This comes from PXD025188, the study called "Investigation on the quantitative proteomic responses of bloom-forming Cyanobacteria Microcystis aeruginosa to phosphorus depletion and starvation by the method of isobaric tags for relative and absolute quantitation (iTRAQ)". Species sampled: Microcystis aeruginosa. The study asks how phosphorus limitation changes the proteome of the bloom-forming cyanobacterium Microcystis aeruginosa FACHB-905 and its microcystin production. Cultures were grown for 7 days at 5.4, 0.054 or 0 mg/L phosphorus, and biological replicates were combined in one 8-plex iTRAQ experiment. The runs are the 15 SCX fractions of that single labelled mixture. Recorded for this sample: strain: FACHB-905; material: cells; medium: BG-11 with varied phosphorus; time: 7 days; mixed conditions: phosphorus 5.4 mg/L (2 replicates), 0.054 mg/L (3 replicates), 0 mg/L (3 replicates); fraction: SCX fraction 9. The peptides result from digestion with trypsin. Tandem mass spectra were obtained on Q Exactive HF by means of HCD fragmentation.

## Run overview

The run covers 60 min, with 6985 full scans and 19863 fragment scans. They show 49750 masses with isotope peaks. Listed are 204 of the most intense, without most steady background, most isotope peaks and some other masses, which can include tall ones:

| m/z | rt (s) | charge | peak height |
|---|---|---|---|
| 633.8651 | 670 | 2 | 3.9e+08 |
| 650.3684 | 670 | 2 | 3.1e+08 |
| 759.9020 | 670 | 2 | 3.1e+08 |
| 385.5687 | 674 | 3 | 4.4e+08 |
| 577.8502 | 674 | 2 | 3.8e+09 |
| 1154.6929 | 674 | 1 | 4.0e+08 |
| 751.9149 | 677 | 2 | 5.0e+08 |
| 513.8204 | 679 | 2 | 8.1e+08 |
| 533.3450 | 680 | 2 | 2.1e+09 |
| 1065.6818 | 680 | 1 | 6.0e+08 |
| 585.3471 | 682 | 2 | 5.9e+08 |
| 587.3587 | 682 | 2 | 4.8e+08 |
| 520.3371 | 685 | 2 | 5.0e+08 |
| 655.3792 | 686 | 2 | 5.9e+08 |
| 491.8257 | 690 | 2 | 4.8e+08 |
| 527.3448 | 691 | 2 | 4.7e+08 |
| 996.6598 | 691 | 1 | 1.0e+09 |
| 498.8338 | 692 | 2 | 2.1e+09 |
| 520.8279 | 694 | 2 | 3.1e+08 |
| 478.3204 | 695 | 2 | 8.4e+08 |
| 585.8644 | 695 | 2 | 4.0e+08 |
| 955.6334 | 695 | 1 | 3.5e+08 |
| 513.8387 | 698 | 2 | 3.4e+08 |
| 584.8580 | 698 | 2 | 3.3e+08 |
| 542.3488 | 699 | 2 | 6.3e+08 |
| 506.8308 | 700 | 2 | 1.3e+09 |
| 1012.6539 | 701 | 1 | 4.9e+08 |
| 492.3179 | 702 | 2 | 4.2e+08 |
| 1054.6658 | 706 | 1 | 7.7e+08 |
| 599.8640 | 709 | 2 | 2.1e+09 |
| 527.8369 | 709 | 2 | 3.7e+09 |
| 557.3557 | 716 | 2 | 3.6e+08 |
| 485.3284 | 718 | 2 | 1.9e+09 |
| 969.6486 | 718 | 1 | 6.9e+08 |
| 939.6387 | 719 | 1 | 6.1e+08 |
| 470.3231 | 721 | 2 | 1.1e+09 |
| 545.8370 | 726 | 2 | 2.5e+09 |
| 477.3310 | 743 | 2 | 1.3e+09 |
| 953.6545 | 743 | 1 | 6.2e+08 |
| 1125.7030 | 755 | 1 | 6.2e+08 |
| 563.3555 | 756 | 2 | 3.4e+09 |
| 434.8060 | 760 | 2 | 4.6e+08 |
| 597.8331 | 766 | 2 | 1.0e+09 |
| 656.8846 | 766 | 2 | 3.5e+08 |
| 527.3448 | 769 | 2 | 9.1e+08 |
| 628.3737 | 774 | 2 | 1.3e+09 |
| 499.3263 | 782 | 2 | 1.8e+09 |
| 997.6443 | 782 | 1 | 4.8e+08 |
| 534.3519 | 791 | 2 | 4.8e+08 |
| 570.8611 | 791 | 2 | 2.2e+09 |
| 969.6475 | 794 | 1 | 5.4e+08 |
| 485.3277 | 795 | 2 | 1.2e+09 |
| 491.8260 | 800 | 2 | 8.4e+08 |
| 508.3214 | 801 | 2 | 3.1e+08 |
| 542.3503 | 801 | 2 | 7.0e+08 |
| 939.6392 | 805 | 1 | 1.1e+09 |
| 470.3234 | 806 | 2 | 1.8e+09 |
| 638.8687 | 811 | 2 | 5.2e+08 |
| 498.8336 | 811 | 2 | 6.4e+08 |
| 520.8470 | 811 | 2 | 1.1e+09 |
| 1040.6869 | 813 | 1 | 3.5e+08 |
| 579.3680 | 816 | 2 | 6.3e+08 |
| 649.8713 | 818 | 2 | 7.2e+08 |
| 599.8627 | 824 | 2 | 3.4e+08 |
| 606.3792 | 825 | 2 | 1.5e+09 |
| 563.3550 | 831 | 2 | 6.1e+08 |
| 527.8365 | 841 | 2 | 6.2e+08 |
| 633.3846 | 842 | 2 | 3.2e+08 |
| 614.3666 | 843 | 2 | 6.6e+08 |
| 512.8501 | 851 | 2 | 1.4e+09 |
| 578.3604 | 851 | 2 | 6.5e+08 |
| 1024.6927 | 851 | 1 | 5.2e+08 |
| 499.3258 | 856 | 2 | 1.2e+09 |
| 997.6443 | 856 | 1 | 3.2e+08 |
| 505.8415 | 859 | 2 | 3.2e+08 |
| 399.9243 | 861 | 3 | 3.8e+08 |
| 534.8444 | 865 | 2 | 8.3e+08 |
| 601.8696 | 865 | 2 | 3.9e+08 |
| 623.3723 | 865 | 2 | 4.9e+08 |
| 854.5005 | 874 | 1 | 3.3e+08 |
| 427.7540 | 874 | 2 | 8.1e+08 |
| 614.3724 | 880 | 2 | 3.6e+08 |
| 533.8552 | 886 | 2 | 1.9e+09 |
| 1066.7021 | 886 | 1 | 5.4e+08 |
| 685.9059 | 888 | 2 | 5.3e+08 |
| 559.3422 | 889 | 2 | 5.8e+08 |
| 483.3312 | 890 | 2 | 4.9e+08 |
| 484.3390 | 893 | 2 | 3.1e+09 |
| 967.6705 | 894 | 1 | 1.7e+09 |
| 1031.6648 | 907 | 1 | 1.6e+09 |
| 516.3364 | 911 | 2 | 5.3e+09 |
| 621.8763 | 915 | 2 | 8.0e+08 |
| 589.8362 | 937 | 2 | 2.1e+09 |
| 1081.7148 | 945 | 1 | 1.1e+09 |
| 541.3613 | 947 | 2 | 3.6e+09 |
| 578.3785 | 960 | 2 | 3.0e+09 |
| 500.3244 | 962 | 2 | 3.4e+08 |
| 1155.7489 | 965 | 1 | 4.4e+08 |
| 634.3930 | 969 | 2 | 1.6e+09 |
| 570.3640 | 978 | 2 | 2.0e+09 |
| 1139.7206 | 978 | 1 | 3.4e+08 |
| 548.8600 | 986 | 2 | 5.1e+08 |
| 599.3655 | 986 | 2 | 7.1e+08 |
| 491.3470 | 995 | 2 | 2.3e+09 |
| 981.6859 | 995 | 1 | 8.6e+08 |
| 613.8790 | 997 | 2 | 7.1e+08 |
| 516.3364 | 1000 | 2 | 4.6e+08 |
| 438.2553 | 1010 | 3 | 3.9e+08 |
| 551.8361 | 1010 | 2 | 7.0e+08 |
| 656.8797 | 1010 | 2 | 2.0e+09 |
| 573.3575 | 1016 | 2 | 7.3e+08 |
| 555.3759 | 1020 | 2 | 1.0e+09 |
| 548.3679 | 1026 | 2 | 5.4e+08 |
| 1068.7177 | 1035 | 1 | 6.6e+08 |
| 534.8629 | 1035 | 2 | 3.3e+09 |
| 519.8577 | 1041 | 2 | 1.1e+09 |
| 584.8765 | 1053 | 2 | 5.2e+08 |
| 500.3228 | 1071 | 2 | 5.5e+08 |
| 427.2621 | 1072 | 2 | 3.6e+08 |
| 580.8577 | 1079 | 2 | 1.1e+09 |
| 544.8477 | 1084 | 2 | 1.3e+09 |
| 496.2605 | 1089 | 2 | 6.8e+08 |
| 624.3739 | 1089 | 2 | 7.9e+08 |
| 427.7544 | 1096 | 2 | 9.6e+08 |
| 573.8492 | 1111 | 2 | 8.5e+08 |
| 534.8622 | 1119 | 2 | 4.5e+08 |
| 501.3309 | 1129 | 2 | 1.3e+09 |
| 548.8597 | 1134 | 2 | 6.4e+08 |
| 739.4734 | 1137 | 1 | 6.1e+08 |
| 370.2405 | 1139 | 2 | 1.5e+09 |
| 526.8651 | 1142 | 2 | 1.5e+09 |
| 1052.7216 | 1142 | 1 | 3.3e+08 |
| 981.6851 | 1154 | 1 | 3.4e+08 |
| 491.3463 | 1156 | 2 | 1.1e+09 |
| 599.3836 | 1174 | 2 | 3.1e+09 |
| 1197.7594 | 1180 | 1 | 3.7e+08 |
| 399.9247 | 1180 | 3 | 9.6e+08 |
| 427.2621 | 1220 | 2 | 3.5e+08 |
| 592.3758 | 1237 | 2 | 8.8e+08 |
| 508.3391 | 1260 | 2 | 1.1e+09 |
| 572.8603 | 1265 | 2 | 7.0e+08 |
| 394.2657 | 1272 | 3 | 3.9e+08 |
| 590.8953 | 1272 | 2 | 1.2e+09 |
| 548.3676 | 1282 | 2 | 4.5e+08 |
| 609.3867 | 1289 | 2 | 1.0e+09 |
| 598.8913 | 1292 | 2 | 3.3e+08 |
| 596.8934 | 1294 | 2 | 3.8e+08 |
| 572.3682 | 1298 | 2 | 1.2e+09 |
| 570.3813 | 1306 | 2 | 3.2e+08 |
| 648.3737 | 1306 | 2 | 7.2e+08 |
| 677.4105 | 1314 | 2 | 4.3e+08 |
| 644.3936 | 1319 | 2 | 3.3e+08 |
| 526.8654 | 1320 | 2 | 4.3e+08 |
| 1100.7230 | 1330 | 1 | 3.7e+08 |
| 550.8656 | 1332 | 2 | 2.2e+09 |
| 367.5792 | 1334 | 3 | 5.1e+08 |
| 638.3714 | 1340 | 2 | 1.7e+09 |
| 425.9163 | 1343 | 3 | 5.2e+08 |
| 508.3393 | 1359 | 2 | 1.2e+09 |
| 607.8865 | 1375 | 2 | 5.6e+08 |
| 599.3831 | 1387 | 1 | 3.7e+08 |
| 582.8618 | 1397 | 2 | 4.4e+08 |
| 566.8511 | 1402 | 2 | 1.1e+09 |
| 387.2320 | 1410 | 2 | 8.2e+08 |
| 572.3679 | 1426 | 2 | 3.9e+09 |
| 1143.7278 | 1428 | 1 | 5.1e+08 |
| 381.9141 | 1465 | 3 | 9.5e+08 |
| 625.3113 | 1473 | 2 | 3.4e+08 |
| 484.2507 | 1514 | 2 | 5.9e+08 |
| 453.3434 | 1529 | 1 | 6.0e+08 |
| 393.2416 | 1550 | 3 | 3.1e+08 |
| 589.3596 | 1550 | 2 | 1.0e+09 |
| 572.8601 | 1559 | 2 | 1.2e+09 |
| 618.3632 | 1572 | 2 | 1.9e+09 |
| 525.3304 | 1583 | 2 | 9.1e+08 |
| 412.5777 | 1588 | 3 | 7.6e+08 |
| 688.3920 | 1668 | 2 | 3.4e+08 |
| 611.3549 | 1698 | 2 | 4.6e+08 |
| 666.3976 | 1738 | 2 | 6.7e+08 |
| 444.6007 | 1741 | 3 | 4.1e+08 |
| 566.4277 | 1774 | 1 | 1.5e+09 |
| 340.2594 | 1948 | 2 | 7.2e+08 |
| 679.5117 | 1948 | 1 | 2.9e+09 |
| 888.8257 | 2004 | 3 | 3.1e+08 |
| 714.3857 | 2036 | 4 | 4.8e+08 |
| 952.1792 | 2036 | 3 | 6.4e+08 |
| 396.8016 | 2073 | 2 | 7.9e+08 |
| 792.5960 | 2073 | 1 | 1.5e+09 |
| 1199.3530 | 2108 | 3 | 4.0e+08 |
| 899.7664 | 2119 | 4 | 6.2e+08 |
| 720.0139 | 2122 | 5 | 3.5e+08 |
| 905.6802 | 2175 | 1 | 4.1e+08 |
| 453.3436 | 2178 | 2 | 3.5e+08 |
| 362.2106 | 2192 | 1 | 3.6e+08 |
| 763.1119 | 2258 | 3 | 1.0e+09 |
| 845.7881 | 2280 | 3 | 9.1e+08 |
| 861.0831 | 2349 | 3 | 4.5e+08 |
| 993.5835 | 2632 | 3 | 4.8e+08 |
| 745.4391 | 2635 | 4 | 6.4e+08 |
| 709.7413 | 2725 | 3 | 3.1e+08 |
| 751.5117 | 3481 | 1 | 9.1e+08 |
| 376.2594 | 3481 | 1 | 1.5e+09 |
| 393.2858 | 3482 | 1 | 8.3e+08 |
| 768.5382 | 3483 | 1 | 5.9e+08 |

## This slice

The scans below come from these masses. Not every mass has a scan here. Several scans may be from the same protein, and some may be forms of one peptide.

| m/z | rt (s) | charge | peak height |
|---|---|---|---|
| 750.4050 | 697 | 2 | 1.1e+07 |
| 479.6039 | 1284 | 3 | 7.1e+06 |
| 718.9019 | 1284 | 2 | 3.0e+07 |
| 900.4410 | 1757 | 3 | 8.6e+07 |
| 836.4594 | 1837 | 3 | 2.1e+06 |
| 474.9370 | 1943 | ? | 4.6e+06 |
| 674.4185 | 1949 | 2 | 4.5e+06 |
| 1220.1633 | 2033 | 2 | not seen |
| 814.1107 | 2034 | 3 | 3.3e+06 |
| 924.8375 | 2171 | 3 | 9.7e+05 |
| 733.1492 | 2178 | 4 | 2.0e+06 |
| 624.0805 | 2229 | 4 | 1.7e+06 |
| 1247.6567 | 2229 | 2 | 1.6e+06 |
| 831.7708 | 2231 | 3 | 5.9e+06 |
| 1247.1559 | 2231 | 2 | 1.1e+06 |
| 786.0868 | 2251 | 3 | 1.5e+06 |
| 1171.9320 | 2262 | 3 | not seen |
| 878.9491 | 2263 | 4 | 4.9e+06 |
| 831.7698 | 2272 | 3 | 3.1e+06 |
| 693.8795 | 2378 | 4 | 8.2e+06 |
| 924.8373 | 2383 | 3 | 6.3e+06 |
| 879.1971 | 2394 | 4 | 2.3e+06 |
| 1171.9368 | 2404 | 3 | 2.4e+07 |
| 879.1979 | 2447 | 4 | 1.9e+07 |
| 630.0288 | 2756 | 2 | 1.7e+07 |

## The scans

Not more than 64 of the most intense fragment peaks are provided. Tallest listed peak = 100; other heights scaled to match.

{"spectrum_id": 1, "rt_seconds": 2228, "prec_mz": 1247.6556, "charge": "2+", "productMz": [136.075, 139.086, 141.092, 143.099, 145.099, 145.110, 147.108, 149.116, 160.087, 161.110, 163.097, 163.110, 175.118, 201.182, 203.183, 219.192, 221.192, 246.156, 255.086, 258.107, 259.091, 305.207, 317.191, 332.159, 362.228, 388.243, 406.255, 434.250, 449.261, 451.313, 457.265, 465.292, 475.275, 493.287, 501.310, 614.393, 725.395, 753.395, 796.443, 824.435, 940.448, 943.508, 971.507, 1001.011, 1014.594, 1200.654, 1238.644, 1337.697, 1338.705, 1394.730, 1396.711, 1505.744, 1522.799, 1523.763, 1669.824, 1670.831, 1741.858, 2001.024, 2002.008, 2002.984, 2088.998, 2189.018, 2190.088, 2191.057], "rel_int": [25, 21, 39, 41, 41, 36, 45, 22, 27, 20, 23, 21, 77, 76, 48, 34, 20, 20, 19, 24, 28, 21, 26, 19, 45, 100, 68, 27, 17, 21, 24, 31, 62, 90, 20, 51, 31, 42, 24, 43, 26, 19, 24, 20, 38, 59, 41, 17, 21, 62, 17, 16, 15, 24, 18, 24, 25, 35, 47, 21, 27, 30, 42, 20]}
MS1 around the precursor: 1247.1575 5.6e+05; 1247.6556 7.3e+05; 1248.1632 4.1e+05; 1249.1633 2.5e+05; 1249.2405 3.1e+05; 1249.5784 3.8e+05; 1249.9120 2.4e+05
Fragment ions: 493.287 = b2 | 175.118 = y1 | 406.255 = b1 | 1394.730 = y14 | 475.275 = b2-H2O | 1200.654 = y12 | 614.393 = y6 | 824.435 = b5 | 753.395 = b4 | 1238.644 = prec-NH3^2+ | 1014.594 = y10 | 2001.024 = y19 | 465.292 = a2 | 2088.998 = b17-NH3 | 940.448 = b15^2+ | 317.191 = y3 | 136.075 = Y immonium | 796.443 = a5 | 971.507 = b6 | 1670.831 = y16 isotope | 1338.705 = y13 isotope | 246.156 = y2 | 1001.011 = y19^2+ | 501.310 = y5 | 332.159 = int. PYA | 943.508 = a6 | 1669.824 = y16 | 1337.697 = y13 | 1505.744 = y15-NH3 | 1522.799 = y15
Candidate peptides:
- [iTRAQ8plex]-TSPYAFQGHGESALELLAAAR at M+1, probability 90%

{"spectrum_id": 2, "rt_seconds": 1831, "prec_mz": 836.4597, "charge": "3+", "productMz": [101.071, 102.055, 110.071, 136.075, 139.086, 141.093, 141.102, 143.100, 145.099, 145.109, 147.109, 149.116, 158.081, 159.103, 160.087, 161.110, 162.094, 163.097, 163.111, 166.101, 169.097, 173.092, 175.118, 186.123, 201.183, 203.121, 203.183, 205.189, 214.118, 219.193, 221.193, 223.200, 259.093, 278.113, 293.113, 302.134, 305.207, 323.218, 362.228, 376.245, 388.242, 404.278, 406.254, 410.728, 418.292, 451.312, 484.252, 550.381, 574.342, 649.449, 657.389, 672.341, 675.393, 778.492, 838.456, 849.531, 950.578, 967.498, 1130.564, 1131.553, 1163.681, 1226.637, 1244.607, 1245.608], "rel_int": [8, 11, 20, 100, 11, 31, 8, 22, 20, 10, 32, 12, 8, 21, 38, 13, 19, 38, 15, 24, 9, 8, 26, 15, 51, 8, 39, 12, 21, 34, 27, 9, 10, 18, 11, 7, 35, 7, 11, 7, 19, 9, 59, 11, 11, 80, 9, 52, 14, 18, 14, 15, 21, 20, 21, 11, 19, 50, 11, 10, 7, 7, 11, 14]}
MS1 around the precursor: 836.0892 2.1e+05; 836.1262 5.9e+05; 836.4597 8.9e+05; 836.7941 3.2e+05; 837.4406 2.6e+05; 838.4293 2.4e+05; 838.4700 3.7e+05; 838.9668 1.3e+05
Fragment ions: 136.075 = Y immonium | 451.312 = y1 | 406.254 = b1 | 550.381 = y2 | 967.498 = b6 | 838.456 = b5 | 675.393 = b4 | 778.492 = y4 | 950.578 = y6 | 649.449 = y3 | 657.389 = b4-H2O | 1245.608 = b8 isotope | 574.342 = b3 | 1244.607 = b8 | 1130.564 = b7 | 102.055 = E immonium | 849.531 = y5 | 1163.681 = y8 | 302.134 = int. TAE
Candidate peptides:
- [iTRAQ8plex]-TPATYEYNVNVTAEVVK[iTRAQ8plex] at M+1, probability 98%

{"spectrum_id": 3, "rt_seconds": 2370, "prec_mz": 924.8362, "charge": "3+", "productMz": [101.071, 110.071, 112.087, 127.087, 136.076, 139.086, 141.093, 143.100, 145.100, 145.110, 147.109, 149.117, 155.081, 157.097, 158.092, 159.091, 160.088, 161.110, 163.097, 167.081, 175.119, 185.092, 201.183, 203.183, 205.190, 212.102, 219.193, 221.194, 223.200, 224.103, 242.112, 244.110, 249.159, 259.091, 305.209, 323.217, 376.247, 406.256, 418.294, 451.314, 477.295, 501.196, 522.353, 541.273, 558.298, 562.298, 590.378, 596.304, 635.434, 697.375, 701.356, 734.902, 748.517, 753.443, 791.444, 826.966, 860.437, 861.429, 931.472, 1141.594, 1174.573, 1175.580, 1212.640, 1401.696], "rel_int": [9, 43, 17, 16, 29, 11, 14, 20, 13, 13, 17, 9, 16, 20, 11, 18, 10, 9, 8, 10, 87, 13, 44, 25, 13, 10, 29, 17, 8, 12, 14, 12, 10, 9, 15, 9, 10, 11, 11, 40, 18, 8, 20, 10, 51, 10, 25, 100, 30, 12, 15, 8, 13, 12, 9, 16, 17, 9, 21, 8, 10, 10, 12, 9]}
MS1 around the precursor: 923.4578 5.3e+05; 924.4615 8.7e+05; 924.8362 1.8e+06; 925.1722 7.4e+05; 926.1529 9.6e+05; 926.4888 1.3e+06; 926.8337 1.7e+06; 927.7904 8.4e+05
Fragment ions: 110.071 = H immonium | 451.314 = y1 | 635.434 = y3 | 136.076 = Y immonium | 590.378 = b3 | 522.353 = y2 | 477.295 = b2 | 305.209 = intact tag | 748.517 = y4 | 753.443 = b4 | 1212.640 = b9 | 406.256 = b1 | 1141.594 = b8
Candidate peptides:
- [iTRAQ8plex]-TAIYTGTEAIFDDGAGHILAK[iTRAQ8plex], probability 99%

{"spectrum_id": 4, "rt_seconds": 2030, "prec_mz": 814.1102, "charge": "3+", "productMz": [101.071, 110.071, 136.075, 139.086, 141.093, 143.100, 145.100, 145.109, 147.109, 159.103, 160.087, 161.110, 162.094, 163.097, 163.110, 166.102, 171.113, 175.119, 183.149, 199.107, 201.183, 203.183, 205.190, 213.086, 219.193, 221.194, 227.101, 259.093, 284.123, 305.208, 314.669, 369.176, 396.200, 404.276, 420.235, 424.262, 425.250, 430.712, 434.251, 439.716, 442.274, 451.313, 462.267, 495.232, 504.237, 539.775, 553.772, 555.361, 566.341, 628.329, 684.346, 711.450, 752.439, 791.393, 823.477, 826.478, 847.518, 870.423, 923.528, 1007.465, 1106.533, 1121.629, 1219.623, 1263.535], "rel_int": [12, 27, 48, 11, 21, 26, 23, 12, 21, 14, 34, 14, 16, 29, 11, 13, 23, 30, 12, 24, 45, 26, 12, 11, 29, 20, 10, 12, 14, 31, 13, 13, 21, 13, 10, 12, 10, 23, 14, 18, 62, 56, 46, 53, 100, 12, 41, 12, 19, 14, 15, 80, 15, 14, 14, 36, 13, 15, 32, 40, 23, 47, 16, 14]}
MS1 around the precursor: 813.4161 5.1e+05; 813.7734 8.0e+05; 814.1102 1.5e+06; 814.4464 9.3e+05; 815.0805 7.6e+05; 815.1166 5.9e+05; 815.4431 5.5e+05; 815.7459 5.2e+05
Fragment ions: 504.237 = b6^2+ | 711.450 = y7 | 442.274 = b1 | 495.232 = b6-H2O^2+ | 136.075 = Y immonium | 1121.629 = y11 | 462.267 = y9^2+ | 553.772 = b7^2+ | 1007.465 = b6 | 826.478 = y8 | 923.528 = y9 | 175.119 = y1 | 110.071 = H immonium | 199.107 = int. PT | 430.712 = b5-H2O^2+ | 1106.533 = b7 | 171.113 = int. IG | 396.200 = b4^2+ | 439.716 = b5^2+ | 1219.623 = b8 | 628.329 = b3 | 791.393 = b4 | 369.176 = int. PN[Deamidated]GV | 314.669 = b3^2+ | 555.361 = y5 | 424.262 = y4-H2O | 213.086 = int. PN[Deamidated] | 425.250 = y4-NH3
Candidate peptides:
- [iTRAQ8plex]-HGEYSEVLVPTPN[Deamidated]GVIPIGR at M+1, probability 90%

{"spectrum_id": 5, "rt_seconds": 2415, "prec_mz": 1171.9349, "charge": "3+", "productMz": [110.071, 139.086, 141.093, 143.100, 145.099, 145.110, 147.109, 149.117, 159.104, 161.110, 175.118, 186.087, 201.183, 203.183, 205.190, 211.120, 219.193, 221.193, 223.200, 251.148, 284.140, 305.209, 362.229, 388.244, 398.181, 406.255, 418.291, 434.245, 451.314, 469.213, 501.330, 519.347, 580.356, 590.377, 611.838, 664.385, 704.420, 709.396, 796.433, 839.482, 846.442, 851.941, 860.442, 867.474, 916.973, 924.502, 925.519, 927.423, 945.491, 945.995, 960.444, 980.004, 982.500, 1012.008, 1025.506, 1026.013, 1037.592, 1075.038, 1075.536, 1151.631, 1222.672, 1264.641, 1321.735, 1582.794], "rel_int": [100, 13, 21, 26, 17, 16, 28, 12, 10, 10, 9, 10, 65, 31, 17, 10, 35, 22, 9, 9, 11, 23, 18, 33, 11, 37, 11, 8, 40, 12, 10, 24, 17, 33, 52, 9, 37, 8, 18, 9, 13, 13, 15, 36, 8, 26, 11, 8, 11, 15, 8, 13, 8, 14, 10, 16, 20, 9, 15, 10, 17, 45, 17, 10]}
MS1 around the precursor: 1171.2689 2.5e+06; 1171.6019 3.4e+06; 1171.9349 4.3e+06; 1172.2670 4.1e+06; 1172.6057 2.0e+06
Fragment ions: 110.071 = H immonium | 451.314 = y1 | 406.255 = b1 | 704.420 = b4 | 867.474 = b5 | 590.377 = b3 | 924.502 = b6 | 519.347 = b2 | 305.209 = intact tag | 1037.592 = b7 | 796.433 = y4 | 1321.735 = b10 | 1222.672 = b9 | 580.356 = y2 | 1026.013 = b16^2+ isotope | 860.442 = b13^2+ | 945.995 = b15^2+ isotope | 1075.536 = b17^2+ isotope | 851.941 = b13-NH3^2+ | 284.140 = int. PW | 945.491 = b15^2+ | 501.330 = b2-H2O | 1025.506 = b16^2+ | 1151.631 = b8 | 186.087 = int. AN | 1582.794 = b12 | 1075.038 = b17^2+ | 251.148 = int. HL | 982.500 = y6 | 709.396 = y3 | 916.973 = b14^2+ | 434.245 = y5^2+
Candidate peptides:
- [iTRAQ8plex]-TLANYGINAVC[Carbamidomethyl]THLGC[Carbamidomethyl]VVPWN[Deamidated]ASEEK[iTRAQ8plex] at M+1, probability 90%

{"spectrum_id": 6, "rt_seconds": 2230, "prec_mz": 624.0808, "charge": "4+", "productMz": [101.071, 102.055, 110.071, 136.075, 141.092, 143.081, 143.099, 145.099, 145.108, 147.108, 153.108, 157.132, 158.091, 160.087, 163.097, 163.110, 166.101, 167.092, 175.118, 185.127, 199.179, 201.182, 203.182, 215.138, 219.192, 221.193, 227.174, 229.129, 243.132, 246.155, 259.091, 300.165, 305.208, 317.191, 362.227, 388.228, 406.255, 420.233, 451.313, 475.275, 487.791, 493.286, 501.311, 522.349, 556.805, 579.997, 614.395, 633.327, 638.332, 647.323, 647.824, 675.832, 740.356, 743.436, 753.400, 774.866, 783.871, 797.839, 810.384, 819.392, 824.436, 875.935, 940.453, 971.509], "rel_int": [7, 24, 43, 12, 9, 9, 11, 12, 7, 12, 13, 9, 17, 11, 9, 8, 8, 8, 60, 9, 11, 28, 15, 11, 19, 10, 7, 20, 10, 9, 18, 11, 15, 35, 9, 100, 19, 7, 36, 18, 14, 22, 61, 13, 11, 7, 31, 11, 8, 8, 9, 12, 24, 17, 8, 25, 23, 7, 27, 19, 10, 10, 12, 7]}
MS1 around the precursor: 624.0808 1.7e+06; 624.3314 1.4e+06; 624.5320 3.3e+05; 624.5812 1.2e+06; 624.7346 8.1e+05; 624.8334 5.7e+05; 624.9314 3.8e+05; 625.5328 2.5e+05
Fragment ions: 388.228 = y4 | 501.311 = y5 | 175.118 = y1 | 110.071 = H immonium | 317.191 = y3 | 614.395 = y6 | 810.384 = b13-H2O^2+ | 774.866 = b12-H2O^2+ | 102.055 = E immonium | 740.356 = b11^2+ | 783.871 = b12^2+ | 493.286 = b2 | 229.129 = y2-NH3 | 819.392 = b13^2+ | 406.255 = b1 | 475.275 = b2-H2O | 158.091 = y1-NH3 | 743.436 = y7 | 305.208 = intact tag | 675.832 = b10^2+ | 136.075 = Y immonium | 940.453 = b15^2+ | 199.179 = int. LL-CO | 215.138 = int. LE-CO | 300.165 = y3-NH3 | 824.436 = b5 | 875.935 = b14^2+ | 243.132 = int. LE | 185.127 = int. AL | 246.155 = y2 | 143.081 = int. AA | 647.824 = b9^2+ isotope | 157.132 = int. AL-CO | 753.400 = b4 | 647.323 = b9^2+ | 227.174 = int. LL | 101.071 = Q immonium | 971.509 = b6
Candidate peptides:
- [iTRAQ8plex]-TSPYAFQGHGESALELLAAAR, probability 99%

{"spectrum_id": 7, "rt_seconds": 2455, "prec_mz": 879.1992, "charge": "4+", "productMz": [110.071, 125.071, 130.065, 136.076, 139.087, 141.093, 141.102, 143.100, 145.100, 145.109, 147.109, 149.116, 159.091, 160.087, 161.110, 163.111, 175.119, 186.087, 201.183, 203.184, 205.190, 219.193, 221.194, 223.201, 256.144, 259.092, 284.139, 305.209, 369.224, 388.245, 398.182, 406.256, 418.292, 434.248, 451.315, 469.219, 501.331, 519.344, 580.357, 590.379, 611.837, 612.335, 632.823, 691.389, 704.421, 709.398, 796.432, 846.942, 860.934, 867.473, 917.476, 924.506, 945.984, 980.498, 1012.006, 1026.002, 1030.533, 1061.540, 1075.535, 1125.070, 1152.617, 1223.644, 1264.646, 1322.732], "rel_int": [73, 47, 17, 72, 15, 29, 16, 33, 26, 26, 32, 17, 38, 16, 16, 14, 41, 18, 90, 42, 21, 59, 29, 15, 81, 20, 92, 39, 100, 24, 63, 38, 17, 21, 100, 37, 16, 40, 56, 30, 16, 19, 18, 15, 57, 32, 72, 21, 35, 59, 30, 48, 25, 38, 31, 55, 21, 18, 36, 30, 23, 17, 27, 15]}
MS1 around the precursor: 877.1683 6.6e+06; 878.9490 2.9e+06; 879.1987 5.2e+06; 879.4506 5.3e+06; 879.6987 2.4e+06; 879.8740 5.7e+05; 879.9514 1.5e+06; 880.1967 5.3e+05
Fragment ions: 451.315 = y1 | 284.139 = int. PW | 256.144 = int. PW-CO | 110.071 = H immonium | 136.076 = Y immonium | 796.432 = y4 | 398.182 = int. PWN | 867.473 = b5 | 704.421 = b4 | 580.357 = y2 | 1026.002 = b16^2+ | 924.506 = b6 | 519.344 = b2 | 406.256 = b1 | 159.091 = W immonium | 469.219 = int. PWNA | 1075.535 = b17^2+ | 860.934 = b13^2+ | 709.398 = y3 | 917.476 = b14^2+ | 590.379 = b3 | 1125.070 = b18^2+ | 1264.646 = y8 | 945.984 = b15^2+ | 1152.617 = b8 | 259.092 = int. EE | 632.823 = y8^2+ | 186.087 = int. AN | 1223.644 = b9 | 501.331 = b2-H2O | 691.389 = y3-H2O | 1322.732 = b10
Candidate peptides:
- [iTRAQ8plex]-TLANYGIN[Deamidated]AVC[Carbamidomethyl]THLGC[Carbamidomethyl]VVPWNASEEK[iTRAQ8plex] at M+1, probability 90%

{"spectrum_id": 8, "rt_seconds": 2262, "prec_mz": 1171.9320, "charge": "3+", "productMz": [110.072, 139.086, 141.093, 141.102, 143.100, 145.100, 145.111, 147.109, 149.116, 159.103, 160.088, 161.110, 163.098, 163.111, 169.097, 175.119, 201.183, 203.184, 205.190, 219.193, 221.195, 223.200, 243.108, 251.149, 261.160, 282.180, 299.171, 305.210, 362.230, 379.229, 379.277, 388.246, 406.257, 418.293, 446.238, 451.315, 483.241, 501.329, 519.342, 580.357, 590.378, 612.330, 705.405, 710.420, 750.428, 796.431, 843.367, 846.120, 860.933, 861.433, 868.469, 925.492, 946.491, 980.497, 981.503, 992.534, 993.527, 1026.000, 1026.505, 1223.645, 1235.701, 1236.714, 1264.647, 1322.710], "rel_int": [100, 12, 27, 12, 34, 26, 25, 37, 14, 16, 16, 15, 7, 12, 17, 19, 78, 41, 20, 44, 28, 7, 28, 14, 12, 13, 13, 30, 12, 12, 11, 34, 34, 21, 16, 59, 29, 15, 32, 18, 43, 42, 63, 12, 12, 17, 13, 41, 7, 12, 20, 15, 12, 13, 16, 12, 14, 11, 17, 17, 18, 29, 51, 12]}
Fragment ions: 110.072 = H immonium | 705.405 = b4 | 451.315 = y1 | 1264.647 = y8 | 590.378 = b3 | 406.257 = b1 | 519.342 = b2 | 305.210 = intact tag | 868.469 = b5 | 580.357 = y2 | 1223.645 = b9 | 796.431 = y4 | 1026.505 = b16^2+ isotope | 981.503 = y6 | 501.329 = b2-H2O | 925.492 = b6 | 299.171 = int. INA | 1322.710 = b10 | 861.433 = b13^2+ isotope | 1026.000 = b16^2+ | 860.933 = b13^2+
Candidate peptides:
- [iTRAQ8plex]-TLAN[Deamidated]YGINAVC[Carbamidomethyl]THLGC[Carbamidomethyl]VVPWNASEEK[iTRAQ8plex] at M+1, probability 90%

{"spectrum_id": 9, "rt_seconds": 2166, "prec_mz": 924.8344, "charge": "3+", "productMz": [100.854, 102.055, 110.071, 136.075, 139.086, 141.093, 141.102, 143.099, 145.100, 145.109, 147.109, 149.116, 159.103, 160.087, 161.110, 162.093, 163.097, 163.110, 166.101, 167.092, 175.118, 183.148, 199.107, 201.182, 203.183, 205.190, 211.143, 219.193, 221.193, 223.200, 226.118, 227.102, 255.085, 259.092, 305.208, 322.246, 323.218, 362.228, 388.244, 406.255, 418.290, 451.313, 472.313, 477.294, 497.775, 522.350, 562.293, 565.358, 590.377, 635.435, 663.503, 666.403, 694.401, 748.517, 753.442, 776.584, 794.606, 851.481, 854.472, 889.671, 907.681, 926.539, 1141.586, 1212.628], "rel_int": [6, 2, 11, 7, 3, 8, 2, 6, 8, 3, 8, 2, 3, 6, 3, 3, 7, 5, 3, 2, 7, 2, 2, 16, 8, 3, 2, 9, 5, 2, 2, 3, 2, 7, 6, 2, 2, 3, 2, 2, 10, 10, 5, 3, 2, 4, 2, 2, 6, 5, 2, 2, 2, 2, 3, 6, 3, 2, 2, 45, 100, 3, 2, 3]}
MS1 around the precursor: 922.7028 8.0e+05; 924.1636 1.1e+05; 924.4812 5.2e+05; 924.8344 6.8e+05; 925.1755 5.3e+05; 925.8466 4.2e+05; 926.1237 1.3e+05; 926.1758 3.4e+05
The same precursor as scan 3, but 3 min earlier. The peaks in common include scan 3's b3, b4, b8, b9, y1, y2, y3 and y4.
Fragment ions: 110.071 = H immonium | 451.313 = y1 | 136.075 = Y immonium | 305.208 = intact tag | 590.377 = b3 | 635.435 = y3 | 522.350 = y2 | 753.442 = b4 | 477.294 = b2 | 1212.628 = b9 | 102.055 = E immonium | 748.517 = y4 | 854.472 = b5 | 1141.586 = b8 | 406.255 = b1
Candidate peptides:
- [iTRAQ8plex]-TAIYTGTEAIFDDGAGHILAK[iTRAQ8plex], probability 90%

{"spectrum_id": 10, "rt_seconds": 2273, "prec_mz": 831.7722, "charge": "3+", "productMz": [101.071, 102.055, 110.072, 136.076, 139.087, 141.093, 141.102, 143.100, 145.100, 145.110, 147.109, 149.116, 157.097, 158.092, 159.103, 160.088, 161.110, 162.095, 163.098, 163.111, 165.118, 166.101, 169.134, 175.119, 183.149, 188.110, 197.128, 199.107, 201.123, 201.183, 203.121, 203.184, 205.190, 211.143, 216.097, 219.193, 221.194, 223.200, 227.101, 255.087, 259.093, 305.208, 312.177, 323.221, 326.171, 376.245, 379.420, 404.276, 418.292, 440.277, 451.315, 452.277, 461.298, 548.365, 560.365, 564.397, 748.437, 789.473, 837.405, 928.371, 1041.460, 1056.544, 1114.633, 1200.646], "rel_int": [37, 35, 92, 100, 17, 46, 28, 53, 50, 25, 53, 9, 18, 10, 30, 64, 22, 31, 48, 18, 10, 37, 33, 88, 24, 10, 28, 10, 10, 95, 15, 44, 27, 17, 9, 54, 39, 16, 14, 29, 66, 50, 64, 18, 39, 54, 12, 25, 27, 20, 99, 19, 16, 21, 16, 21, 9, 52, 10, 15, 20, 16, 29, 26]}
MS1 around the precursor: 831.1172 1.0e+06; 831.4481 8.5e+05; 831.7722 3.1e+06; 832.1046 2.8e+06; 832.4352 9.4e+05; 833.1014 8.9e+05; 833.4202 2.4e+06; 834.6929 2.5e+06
Fragment ions: 136.076 = Y immonium | 110.072 = H immonium | 175.119 = y1 | 101.071 = Q immonium | 102.055 = E immonium | 159.103 = y3^2+ | 1200.646 = y12 | 158.092 = y1-NH3
Candidate peptides:
- [iTRAQ8plex]-TSPYAFQGHGESALELLAAAR, probability 60%
- [iTRAQ8plex]-QYRFEMIFLSNAGRTLSR, probability 15%
The evidence is split between these peptides.

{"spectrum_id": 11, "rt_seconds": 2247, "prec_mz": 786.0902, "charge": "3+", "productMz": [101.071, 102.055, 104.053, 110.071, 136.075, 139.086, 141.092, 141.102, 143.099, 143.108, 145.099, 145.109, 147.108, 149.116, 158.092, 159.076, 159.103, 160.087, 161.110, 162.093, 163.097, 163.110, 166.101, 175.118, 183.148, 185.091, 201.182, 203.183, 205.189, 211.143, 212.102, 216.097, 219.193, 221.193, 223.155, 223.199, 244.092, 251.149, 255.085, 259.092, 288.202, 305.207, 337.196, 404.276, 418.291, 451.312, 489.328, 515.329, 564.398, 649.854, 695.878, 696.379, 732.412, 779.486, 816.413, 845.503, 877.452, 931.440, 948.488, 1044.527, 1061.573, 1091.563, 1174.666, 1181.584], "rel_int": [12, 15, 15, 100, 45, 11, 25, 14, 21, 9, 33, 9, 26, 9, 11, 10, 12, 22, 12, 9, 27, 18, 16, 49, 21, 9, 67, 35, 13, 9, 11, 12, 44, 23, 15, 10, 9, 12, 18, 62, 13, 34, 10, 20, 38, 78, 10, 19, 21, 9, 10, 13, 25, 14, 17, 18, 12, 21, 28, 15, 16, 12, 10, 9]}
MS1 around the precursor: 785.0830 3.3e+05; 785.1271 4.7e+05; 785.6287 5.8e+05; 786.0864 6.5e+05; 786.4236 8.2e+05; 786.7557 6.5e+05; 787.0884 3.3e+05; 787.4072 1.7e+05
Fragment ions: 451.312 = y1 | 418.291 = b1 | 305.207 = intact tag | 732.412 = b4 | 564.398 = y2 | 845.503 = b5 | 102.055 = E immonium | 104.053 = M immonium | 779.486 = y5 | 1091.563 = b7 | 877.452 = y14^2+ | 489.328 = b2
Candidate peptides:
- [iTRAQ8plex]-LANEIMDAANETGGTIK[iTRAQ8plex], probability 99%

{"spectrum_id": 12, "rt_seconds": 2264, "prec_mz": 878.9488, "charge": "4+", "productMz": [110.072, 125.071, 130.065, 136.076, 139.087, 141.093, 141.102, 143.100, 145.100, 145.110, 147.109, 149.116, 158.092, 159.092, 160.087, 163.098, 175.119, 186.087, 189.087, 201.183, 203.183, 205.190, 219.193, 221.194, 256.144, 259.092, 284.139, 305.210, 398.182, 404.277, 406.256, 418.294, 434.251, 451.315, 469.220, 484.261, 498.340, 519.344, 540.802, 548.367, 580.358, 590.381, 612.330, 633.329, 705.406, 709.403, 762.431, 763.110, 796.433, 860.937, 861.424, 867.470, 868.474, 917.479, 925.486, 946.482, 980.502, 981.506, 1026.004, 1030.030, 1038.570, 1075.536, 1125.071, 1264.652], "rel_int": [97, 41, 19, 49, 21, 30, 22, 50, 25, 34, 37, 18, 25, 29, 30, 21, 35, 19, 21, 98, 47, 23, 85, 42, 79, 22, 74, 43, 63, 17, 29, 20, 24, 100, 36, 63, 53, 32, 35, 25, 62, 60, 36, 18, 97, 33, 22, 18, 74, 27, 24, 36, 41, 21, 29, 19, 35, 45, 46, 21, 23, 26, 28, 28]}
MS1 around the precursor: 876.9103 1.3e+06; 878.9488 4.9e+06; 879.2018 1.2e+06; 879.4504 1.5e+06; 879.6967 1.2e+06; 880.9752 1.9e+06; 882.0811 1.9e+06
Fragment ions: 451.315 = y1 | 705.406 = b4 | 110.072 = H immonium | 256.144 = int. PW-CO | 796.433 = y4 | 284.139 = int. PW | 398.182 = int. PWN | 580.358 = y2 | 590.381 = b3 | 136.076 = Y immonium | 1026.004 = b16^2+ | 981.506 = y6 | 305.210 = intact tag | 868.474 = b5 | 469.220 = int. PWNA | 867.470 = y5 | 709.403 = y3 | 519.344 = b2 | 925.486 = b6 | 159.092 = W immonium | 406.256 = b1 | 1264.652 = y8 | 1125.071 = b18^2+ | 860.937 = b13^2+ | 1075.536 = b17^2+ | 158.092 = int. NA-CO | 1038.570 = b7 | 259.092 = int. EE | 917.479 = b14^2+ | 186.087 = int. NA
Candidate peptides:
- [iTRAQ8plex]-TLAN[Deamidated]YGINAVC[Carbamidomethyl]THLGC[Carbamidomethyl]VVPWNASEEK[iTRAQ8plex], probability 99%

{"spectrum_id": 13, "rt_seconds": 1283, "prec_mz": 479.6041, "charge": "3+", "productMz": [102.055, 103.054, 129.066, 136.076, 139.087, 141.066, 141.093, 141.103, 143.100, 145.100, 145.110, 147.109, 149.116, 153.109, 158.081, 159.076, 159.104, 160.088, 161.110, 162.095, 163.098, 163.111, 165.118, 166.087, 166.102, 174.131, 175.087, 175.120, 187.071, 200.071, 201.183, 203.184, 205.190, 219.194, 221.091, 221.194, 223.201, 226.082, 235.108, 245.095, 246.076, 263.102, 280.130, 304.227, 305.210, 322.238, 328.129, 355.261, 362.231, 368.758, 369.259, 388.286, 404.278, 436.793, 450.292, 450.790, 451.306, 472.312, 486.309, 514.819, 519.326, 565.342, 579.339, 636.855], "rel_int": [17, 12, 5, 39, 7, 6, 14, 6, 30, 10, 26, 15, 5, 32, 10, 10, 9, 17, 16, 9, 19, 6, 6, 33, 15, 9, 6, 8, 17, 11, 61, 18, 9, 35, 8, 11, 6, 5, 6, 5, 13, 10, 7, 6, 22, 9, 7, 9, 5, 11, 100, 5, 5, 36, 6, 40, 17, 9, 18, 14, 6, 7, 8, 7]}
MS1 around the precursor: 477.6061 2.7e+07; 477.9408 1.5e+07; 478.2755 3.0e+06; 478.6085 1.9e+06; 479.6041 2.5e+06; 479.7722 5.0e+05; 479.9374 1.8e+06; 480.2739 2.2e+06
Fragment ions: 369.259 = b1^2+ | 450.790 = b2^2+ | 136.076 = Y immonium | 166.087 = y1 | 305.210 = intact tag | 486.309 = b3^2+ | 102.055 = E immonium | 514.819 = b4^2+ | 263.102 = y2-NH3 | 579.339 = b5^2+ | 280.130 = y2
Candidate peptides:
- [iTRAQ8plex]-K[iTRAQ8plex]YAGENF, probability 98%

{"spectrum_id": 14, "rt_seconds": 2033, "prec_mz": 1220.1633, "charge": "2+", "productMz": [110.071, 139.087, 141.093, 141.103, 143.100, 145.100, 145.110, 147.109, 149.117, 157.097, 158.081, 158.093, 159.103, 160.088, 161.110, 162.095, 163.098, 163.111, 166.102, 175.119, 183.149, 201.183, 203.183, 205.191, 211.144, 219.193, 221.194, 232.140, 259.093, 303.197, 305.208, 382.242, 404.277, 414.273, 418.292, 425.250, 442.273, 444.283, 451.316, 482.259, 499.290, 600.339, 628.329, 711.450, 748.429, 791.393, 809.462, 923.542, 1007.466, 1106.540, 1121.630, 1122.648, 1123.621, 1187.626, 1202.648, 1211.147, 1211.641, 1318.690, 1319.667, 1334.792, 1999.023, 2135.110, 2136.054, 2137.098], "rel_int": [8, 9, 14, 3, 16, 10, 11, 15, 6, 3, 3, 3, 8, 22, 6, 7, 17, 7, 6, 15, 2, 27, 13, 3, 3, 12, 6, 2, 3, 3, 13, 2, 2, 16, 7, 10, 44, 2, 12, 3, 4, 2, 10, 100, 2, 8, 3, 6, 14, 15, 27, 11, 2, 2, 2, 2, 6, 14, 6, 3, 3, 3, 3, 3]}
Fragment ions: 711.450 = y7 | 442.273 = b1 | 1121.630 = y11 | 414.273 = a1 | 1106.540 = b7 | 175.119 = y1 | 1318.690 = b9 | 1007.466 = b6 | 425.250 = y4-NH3 | 628.329 = b3 | 110.071 = H immonium | 791.393 = b4 | 1211.641 = prec-NH3^2+ | 923.542 = y9 | 499.290 = b2 | 211.144 = int. IP | 482.259 = int. PN[Deamidated]GVI | 809.462 = y8-NH3 | 157.097 = int. GV | 158.093 = y1-NH3 | 183.149 = int. IP-CO | 600.339 = a3 | 232.140 = y2 | 1211.147 = prec-H2O^2+
Candidate peptides:
- [iTRAQ8plex]-HGEYSEVLVPTPN[Deamidated]GVIPIGR, probability 99%

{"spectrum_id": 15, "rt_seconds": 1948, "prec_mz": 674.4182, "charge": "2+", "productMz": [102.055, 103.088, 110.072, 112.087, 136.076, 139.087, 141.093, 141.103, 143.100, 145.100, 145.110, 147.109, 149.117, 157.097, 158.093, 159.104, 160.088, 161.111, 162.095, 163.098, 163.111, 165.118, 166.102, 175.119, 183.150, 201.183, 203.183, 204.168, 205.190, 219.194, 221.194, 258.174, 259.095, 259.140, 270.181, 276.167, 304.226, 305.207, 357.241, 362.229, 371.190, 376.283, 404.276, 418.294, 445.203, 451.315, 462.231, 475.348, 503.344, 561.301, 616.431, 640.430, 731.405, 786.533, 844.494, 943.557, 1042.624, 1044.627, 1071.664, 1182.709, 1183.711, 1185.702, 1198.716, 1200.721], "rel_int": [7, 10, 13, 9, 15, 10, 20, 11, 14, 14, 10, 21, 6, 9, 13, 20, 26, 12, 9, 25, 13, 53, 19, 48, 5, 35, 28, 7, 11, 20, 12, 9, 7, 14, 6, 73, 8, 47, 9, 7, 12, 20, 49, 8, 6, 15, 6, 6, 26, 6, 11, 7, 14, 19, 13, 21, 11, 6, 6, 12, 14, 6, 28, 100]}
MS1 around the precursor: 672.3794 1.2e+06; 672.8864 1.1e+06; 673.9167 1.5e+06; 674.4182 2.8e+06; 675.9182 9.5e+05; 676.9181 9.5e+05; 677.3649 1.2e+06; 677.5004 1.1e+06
Fragment ions: 276.167 = y2 | 404.276 = b1 | 175.119 = y1 | 503.344 = b2 | 943.557 = y9 | 376.283 = a1 | 786.533 = b5 | 259.140 = y2-NH3 | 731.405 = y7 | 158.093 = y1-NH3 | 844.494 = y8 | 616.431 = b3 | 112.087 = R-NH3 immonium | 102.055 = E immonium | 462.231 = y4 | 475.348 = a2 | 1071.664 = b8 | 270.181 = int. VIG | 445.203 = y4-NH3 | 561.301 = y5
Candidate peptides:
- [iTRAQ8plex]-VVIGLVGETR at M+1, probability 99%

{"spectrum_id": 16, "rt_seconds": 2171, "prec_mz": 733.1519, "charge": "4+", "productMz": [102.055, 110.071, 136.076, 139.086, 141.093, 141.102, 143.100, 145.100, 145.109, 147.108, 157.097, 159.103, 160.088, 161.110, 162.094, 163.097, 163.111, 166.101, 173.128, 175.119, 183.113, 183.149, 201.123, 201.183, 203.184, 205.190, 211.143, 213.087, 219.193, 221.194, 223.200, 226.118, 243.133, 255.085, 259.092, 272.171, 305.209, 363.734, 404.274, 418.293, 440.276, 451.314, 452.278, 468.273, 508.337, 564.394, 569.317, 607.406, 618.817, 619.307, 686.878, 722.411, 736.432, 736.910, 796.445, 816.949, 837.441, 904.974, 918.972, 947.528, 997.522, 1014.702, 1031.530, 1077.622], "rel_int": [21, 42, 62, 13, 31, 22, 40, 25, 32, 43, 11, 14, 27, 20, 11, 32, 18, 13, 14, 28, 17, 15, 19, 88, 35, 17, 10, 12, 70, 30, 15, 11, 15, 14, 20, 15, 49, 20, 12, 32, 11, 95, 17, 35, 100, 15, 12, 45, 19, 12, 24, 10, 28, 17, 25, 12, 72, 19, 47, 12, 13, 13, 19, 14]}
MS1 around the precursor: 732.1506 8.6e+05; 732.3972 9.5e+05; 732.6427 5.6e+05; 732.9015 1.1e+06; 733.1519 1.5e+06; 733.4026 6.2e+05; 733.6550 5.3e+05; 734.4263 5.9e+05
Fragment ions: 508.337 = y2 | 451.314 = y1 | 837.441 = b13^2+ | 136.076 = Y immonium | 305.209 = intact tag | 918.972 = b14^2+ | 607.406 = y3 | 110.071 = H immonium | 468.273 = b1 | 796.445 = b4 | 686.878 = b10^2+ | 102.055 = E immonium | 1031.530 = b17-H2O^2+ | 1077.622 = b7 | 569.317 = b2 | 440.276 = a1
Candidate peptides:
- [iTRAQ8plex]-YTINPAITHGVSDYVGSIEVGK[iTRAQ8plex] at M+1, probability 60%

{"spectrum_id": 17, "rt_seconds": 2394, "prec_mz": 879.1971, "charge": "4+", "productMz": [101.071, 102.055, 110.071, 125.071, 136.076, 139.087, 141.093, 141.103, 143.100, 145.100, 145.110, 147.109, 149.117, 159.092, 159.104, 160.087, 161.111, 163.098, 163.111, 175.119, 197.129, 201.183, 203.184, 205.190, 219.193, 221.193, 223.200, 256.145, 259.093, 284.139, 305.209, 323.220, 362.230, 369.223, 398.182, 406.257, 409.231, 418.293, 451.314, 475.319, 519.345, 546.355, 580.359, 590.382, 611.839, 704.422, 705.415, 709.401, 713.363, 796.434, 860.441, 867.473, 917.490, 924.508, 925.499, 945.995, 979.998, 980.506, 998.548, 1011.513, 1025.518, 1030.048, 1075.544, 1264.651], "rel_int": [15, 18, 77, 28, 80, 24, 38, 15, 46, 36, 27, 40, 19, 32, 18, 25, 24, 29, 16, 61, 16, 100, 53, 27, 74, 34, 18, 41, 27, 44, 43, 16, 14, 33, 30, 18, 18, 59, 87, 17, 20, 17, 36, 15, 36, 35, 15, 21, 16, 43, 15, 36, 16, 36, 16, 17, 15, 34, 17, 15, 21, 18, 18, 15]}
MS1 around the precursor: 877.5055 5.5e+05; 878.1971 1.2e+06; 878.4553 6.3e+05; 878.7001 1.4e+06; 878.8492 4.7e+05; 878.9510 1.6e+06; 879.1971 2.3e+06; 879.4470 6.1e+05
Fragment ions: 451.314 = y1 | 136.076 = Y immonium | 110.071 = H immonium | 796.434 = y4 | 305.209 = intact tag | 924.508 = b6 | 580.359 = y2 | 867.473 = b5 | 704.422 = b4 | 159.092 = W immonium | 1025.518 = b16^2+ | 709.401 = y3 | 519.345 = b2 | 406.257 = b1 | 102.055 = E immonium | 590.382 = b3 | 860.441 = b13^2+
Candidate peptides:
- [iTRAQ8plex]-TLANYGINAVC[Carbamidomethyl]THLGC[Carbamidomethyl]VVPWN[Deamidated]ASEEK[iTRAQ8plex] at M+1, probability 60%
- [iTRAQ8plex]-TLANYGIN[Deamidated]AVC[Carbamidomethyl]THLGC[Carbamidomethyl]VVPWNASEEK[iTRAQ8plex] at M+1, probability 25%

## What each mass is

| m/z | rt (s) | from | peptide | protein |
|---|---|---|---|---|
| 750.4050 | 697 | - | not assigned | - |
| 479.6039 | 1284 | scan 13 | [iTRAQ8plex]-K[iTRAQ8plex]YAGENF | fbaA |
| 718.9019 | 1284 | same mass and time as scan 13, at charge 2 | [iTRAQ8plex]-K[iTRAQ8plex]YAGENF | fbaA |
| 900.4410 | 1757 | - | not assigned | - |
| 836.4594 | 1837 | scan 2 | [iTRAQ8plex]-TPATYEYNVNVTAEVVK[iTRAQ8plex] at M+1 | fbaA |
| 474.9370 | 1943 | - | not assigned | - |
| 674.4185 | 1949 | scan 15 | [iTRAQ8plex]-VVIGLVGETR at M+1 | ccmA |
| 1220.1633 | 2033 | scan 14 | [iTRAQ8plex]-HGEYSEVLVPTPN[Deamidated]GVIPIGR | ccmA |
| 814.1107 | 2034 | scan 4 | [iTRAQ8plex]-HGEYSEVLVPTPN[Deamidated]GVIPIGR at M+1 | ccmA |
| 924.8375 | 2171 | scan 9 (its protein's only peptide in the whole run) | [iTRAQ8plex]-TAIYTGTEAIFDDGAGHILAK[iTRAQ8plex] | Putative methyltransferase (B0JRT3) (rests on one peptide) |
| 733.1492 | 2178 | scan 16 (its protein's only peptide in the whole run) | [iTRAQ8plex]-YTINPAITHGVSDYVGSIEVGK[iTRAQ8plex] at M+1 (uncertain) | ureC, if the peptide is right (rests on one peptide) |
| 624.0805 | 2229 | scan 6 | [iTRAQ8plex]-TSPYAFQGHGESALELLAAAR | ccmA |
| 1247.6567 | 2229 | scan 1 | [iTRAQ8plex]-TSPYAFQGHGESALELLAAAR at M+1 | ccmA |
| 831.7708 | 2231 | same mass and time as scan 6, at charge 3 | [iTRAQ8plex]-TSPYAFQGHGESALELLAAAR | ccmA |
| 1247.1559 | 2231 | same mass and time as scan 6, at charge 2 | [iTRAQ8plex]-TSPYAFQGHGESALELLAAAR | ccmA |
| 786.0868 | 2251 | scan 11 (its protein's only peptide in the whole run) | [iTRAQ8plex]-LANEIMDAANETGGTIK[iTRAQ8plex] | rpsG (rests on one peptide) |
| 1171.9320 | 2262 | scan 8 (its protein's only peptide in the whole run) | [iTRAQ8plex]-TLAN[Deamidated]YGINAVC[Carbamidomethyl]THLGC[Carbamidomethyl]VVPWNASEEK[iTRAQ8plex] at M+1 | petC (rests on one peptide) |
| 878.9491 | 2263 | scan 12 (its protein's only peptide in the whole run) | [iTRAQ8plex]-TLAN[Deamidated]YGINAVC[Carbamidomethyl]THLGC[Carbamidomethyl]VVPWNASEEK[iTRAQ8plex] | petC (rests on one peptide) |
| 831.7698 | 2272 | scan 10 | [iTRAQ8plex]-TSPYAFQGHGESALELLAAAR (uncertain) | ccmA, if the peptide is right |
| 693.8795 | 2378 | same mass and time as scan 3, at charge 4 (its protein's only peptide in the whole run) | [iTRAQ8plex]-TAIYTGTEAIFDDGAGHILAK[iTRAQ8plex] | Putative methyltransferase (B0JRT3) (rests on one peptide) |
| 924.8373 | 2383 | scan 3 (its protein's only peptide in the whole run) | [iTRAQ8plex]-TAIYTGTEAIFDDGAGHILAK[iTRAQ8plex] | Putative methyltransferase (B0JRT3) (rests on one peptide) |
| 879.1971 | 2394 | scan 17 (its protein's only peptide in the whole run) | [iTRAQ8plex]-TLANYGINAVC[Carbamidomethyl]THLGC[Carbamidomethyl]VVPWN[Deamidated]ASEEK[iTRAQ8plex] at M+1 (uncertain) | petC (rests on one peptide) |
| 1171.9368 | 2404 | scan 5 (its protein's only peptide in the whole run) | [iTRAQ8plex]-TLANYGINAVC[Carbamidomethyl]THLGC[Carbamidomethyl]VVPWN[Deamidated]ASEEK[iTRAQ8plex] at M+1 | petC (rests on one peptide) |
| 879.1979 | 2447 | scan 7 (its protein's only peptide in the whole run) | [iTRAQ8plex]-TLANYGIN[Deamidated]AVC[Carbamidomethyl]THLGC[Carbamidomethyl]VVPWNASEEK[iTRAQ8plex] at M+1 | petC (rests on one peptide) |
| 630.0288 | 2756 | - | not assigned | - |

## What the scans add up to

- Scans 1, 4, 6, 14 and 15: 3 peptides of Carboxysome formation protein (ccmA, B0JPE1). These scans cover residues 37-46, 79-98 and 141-161 of its 351 residues. Scan 10 may belong here too.
- Scans 2 and 13: 2 peptides of Fructose-1,6-bisphosphate aldolase (fbaA, B0JLP5). These scans cover residues 55-61 and 114-130 of its 359 residues.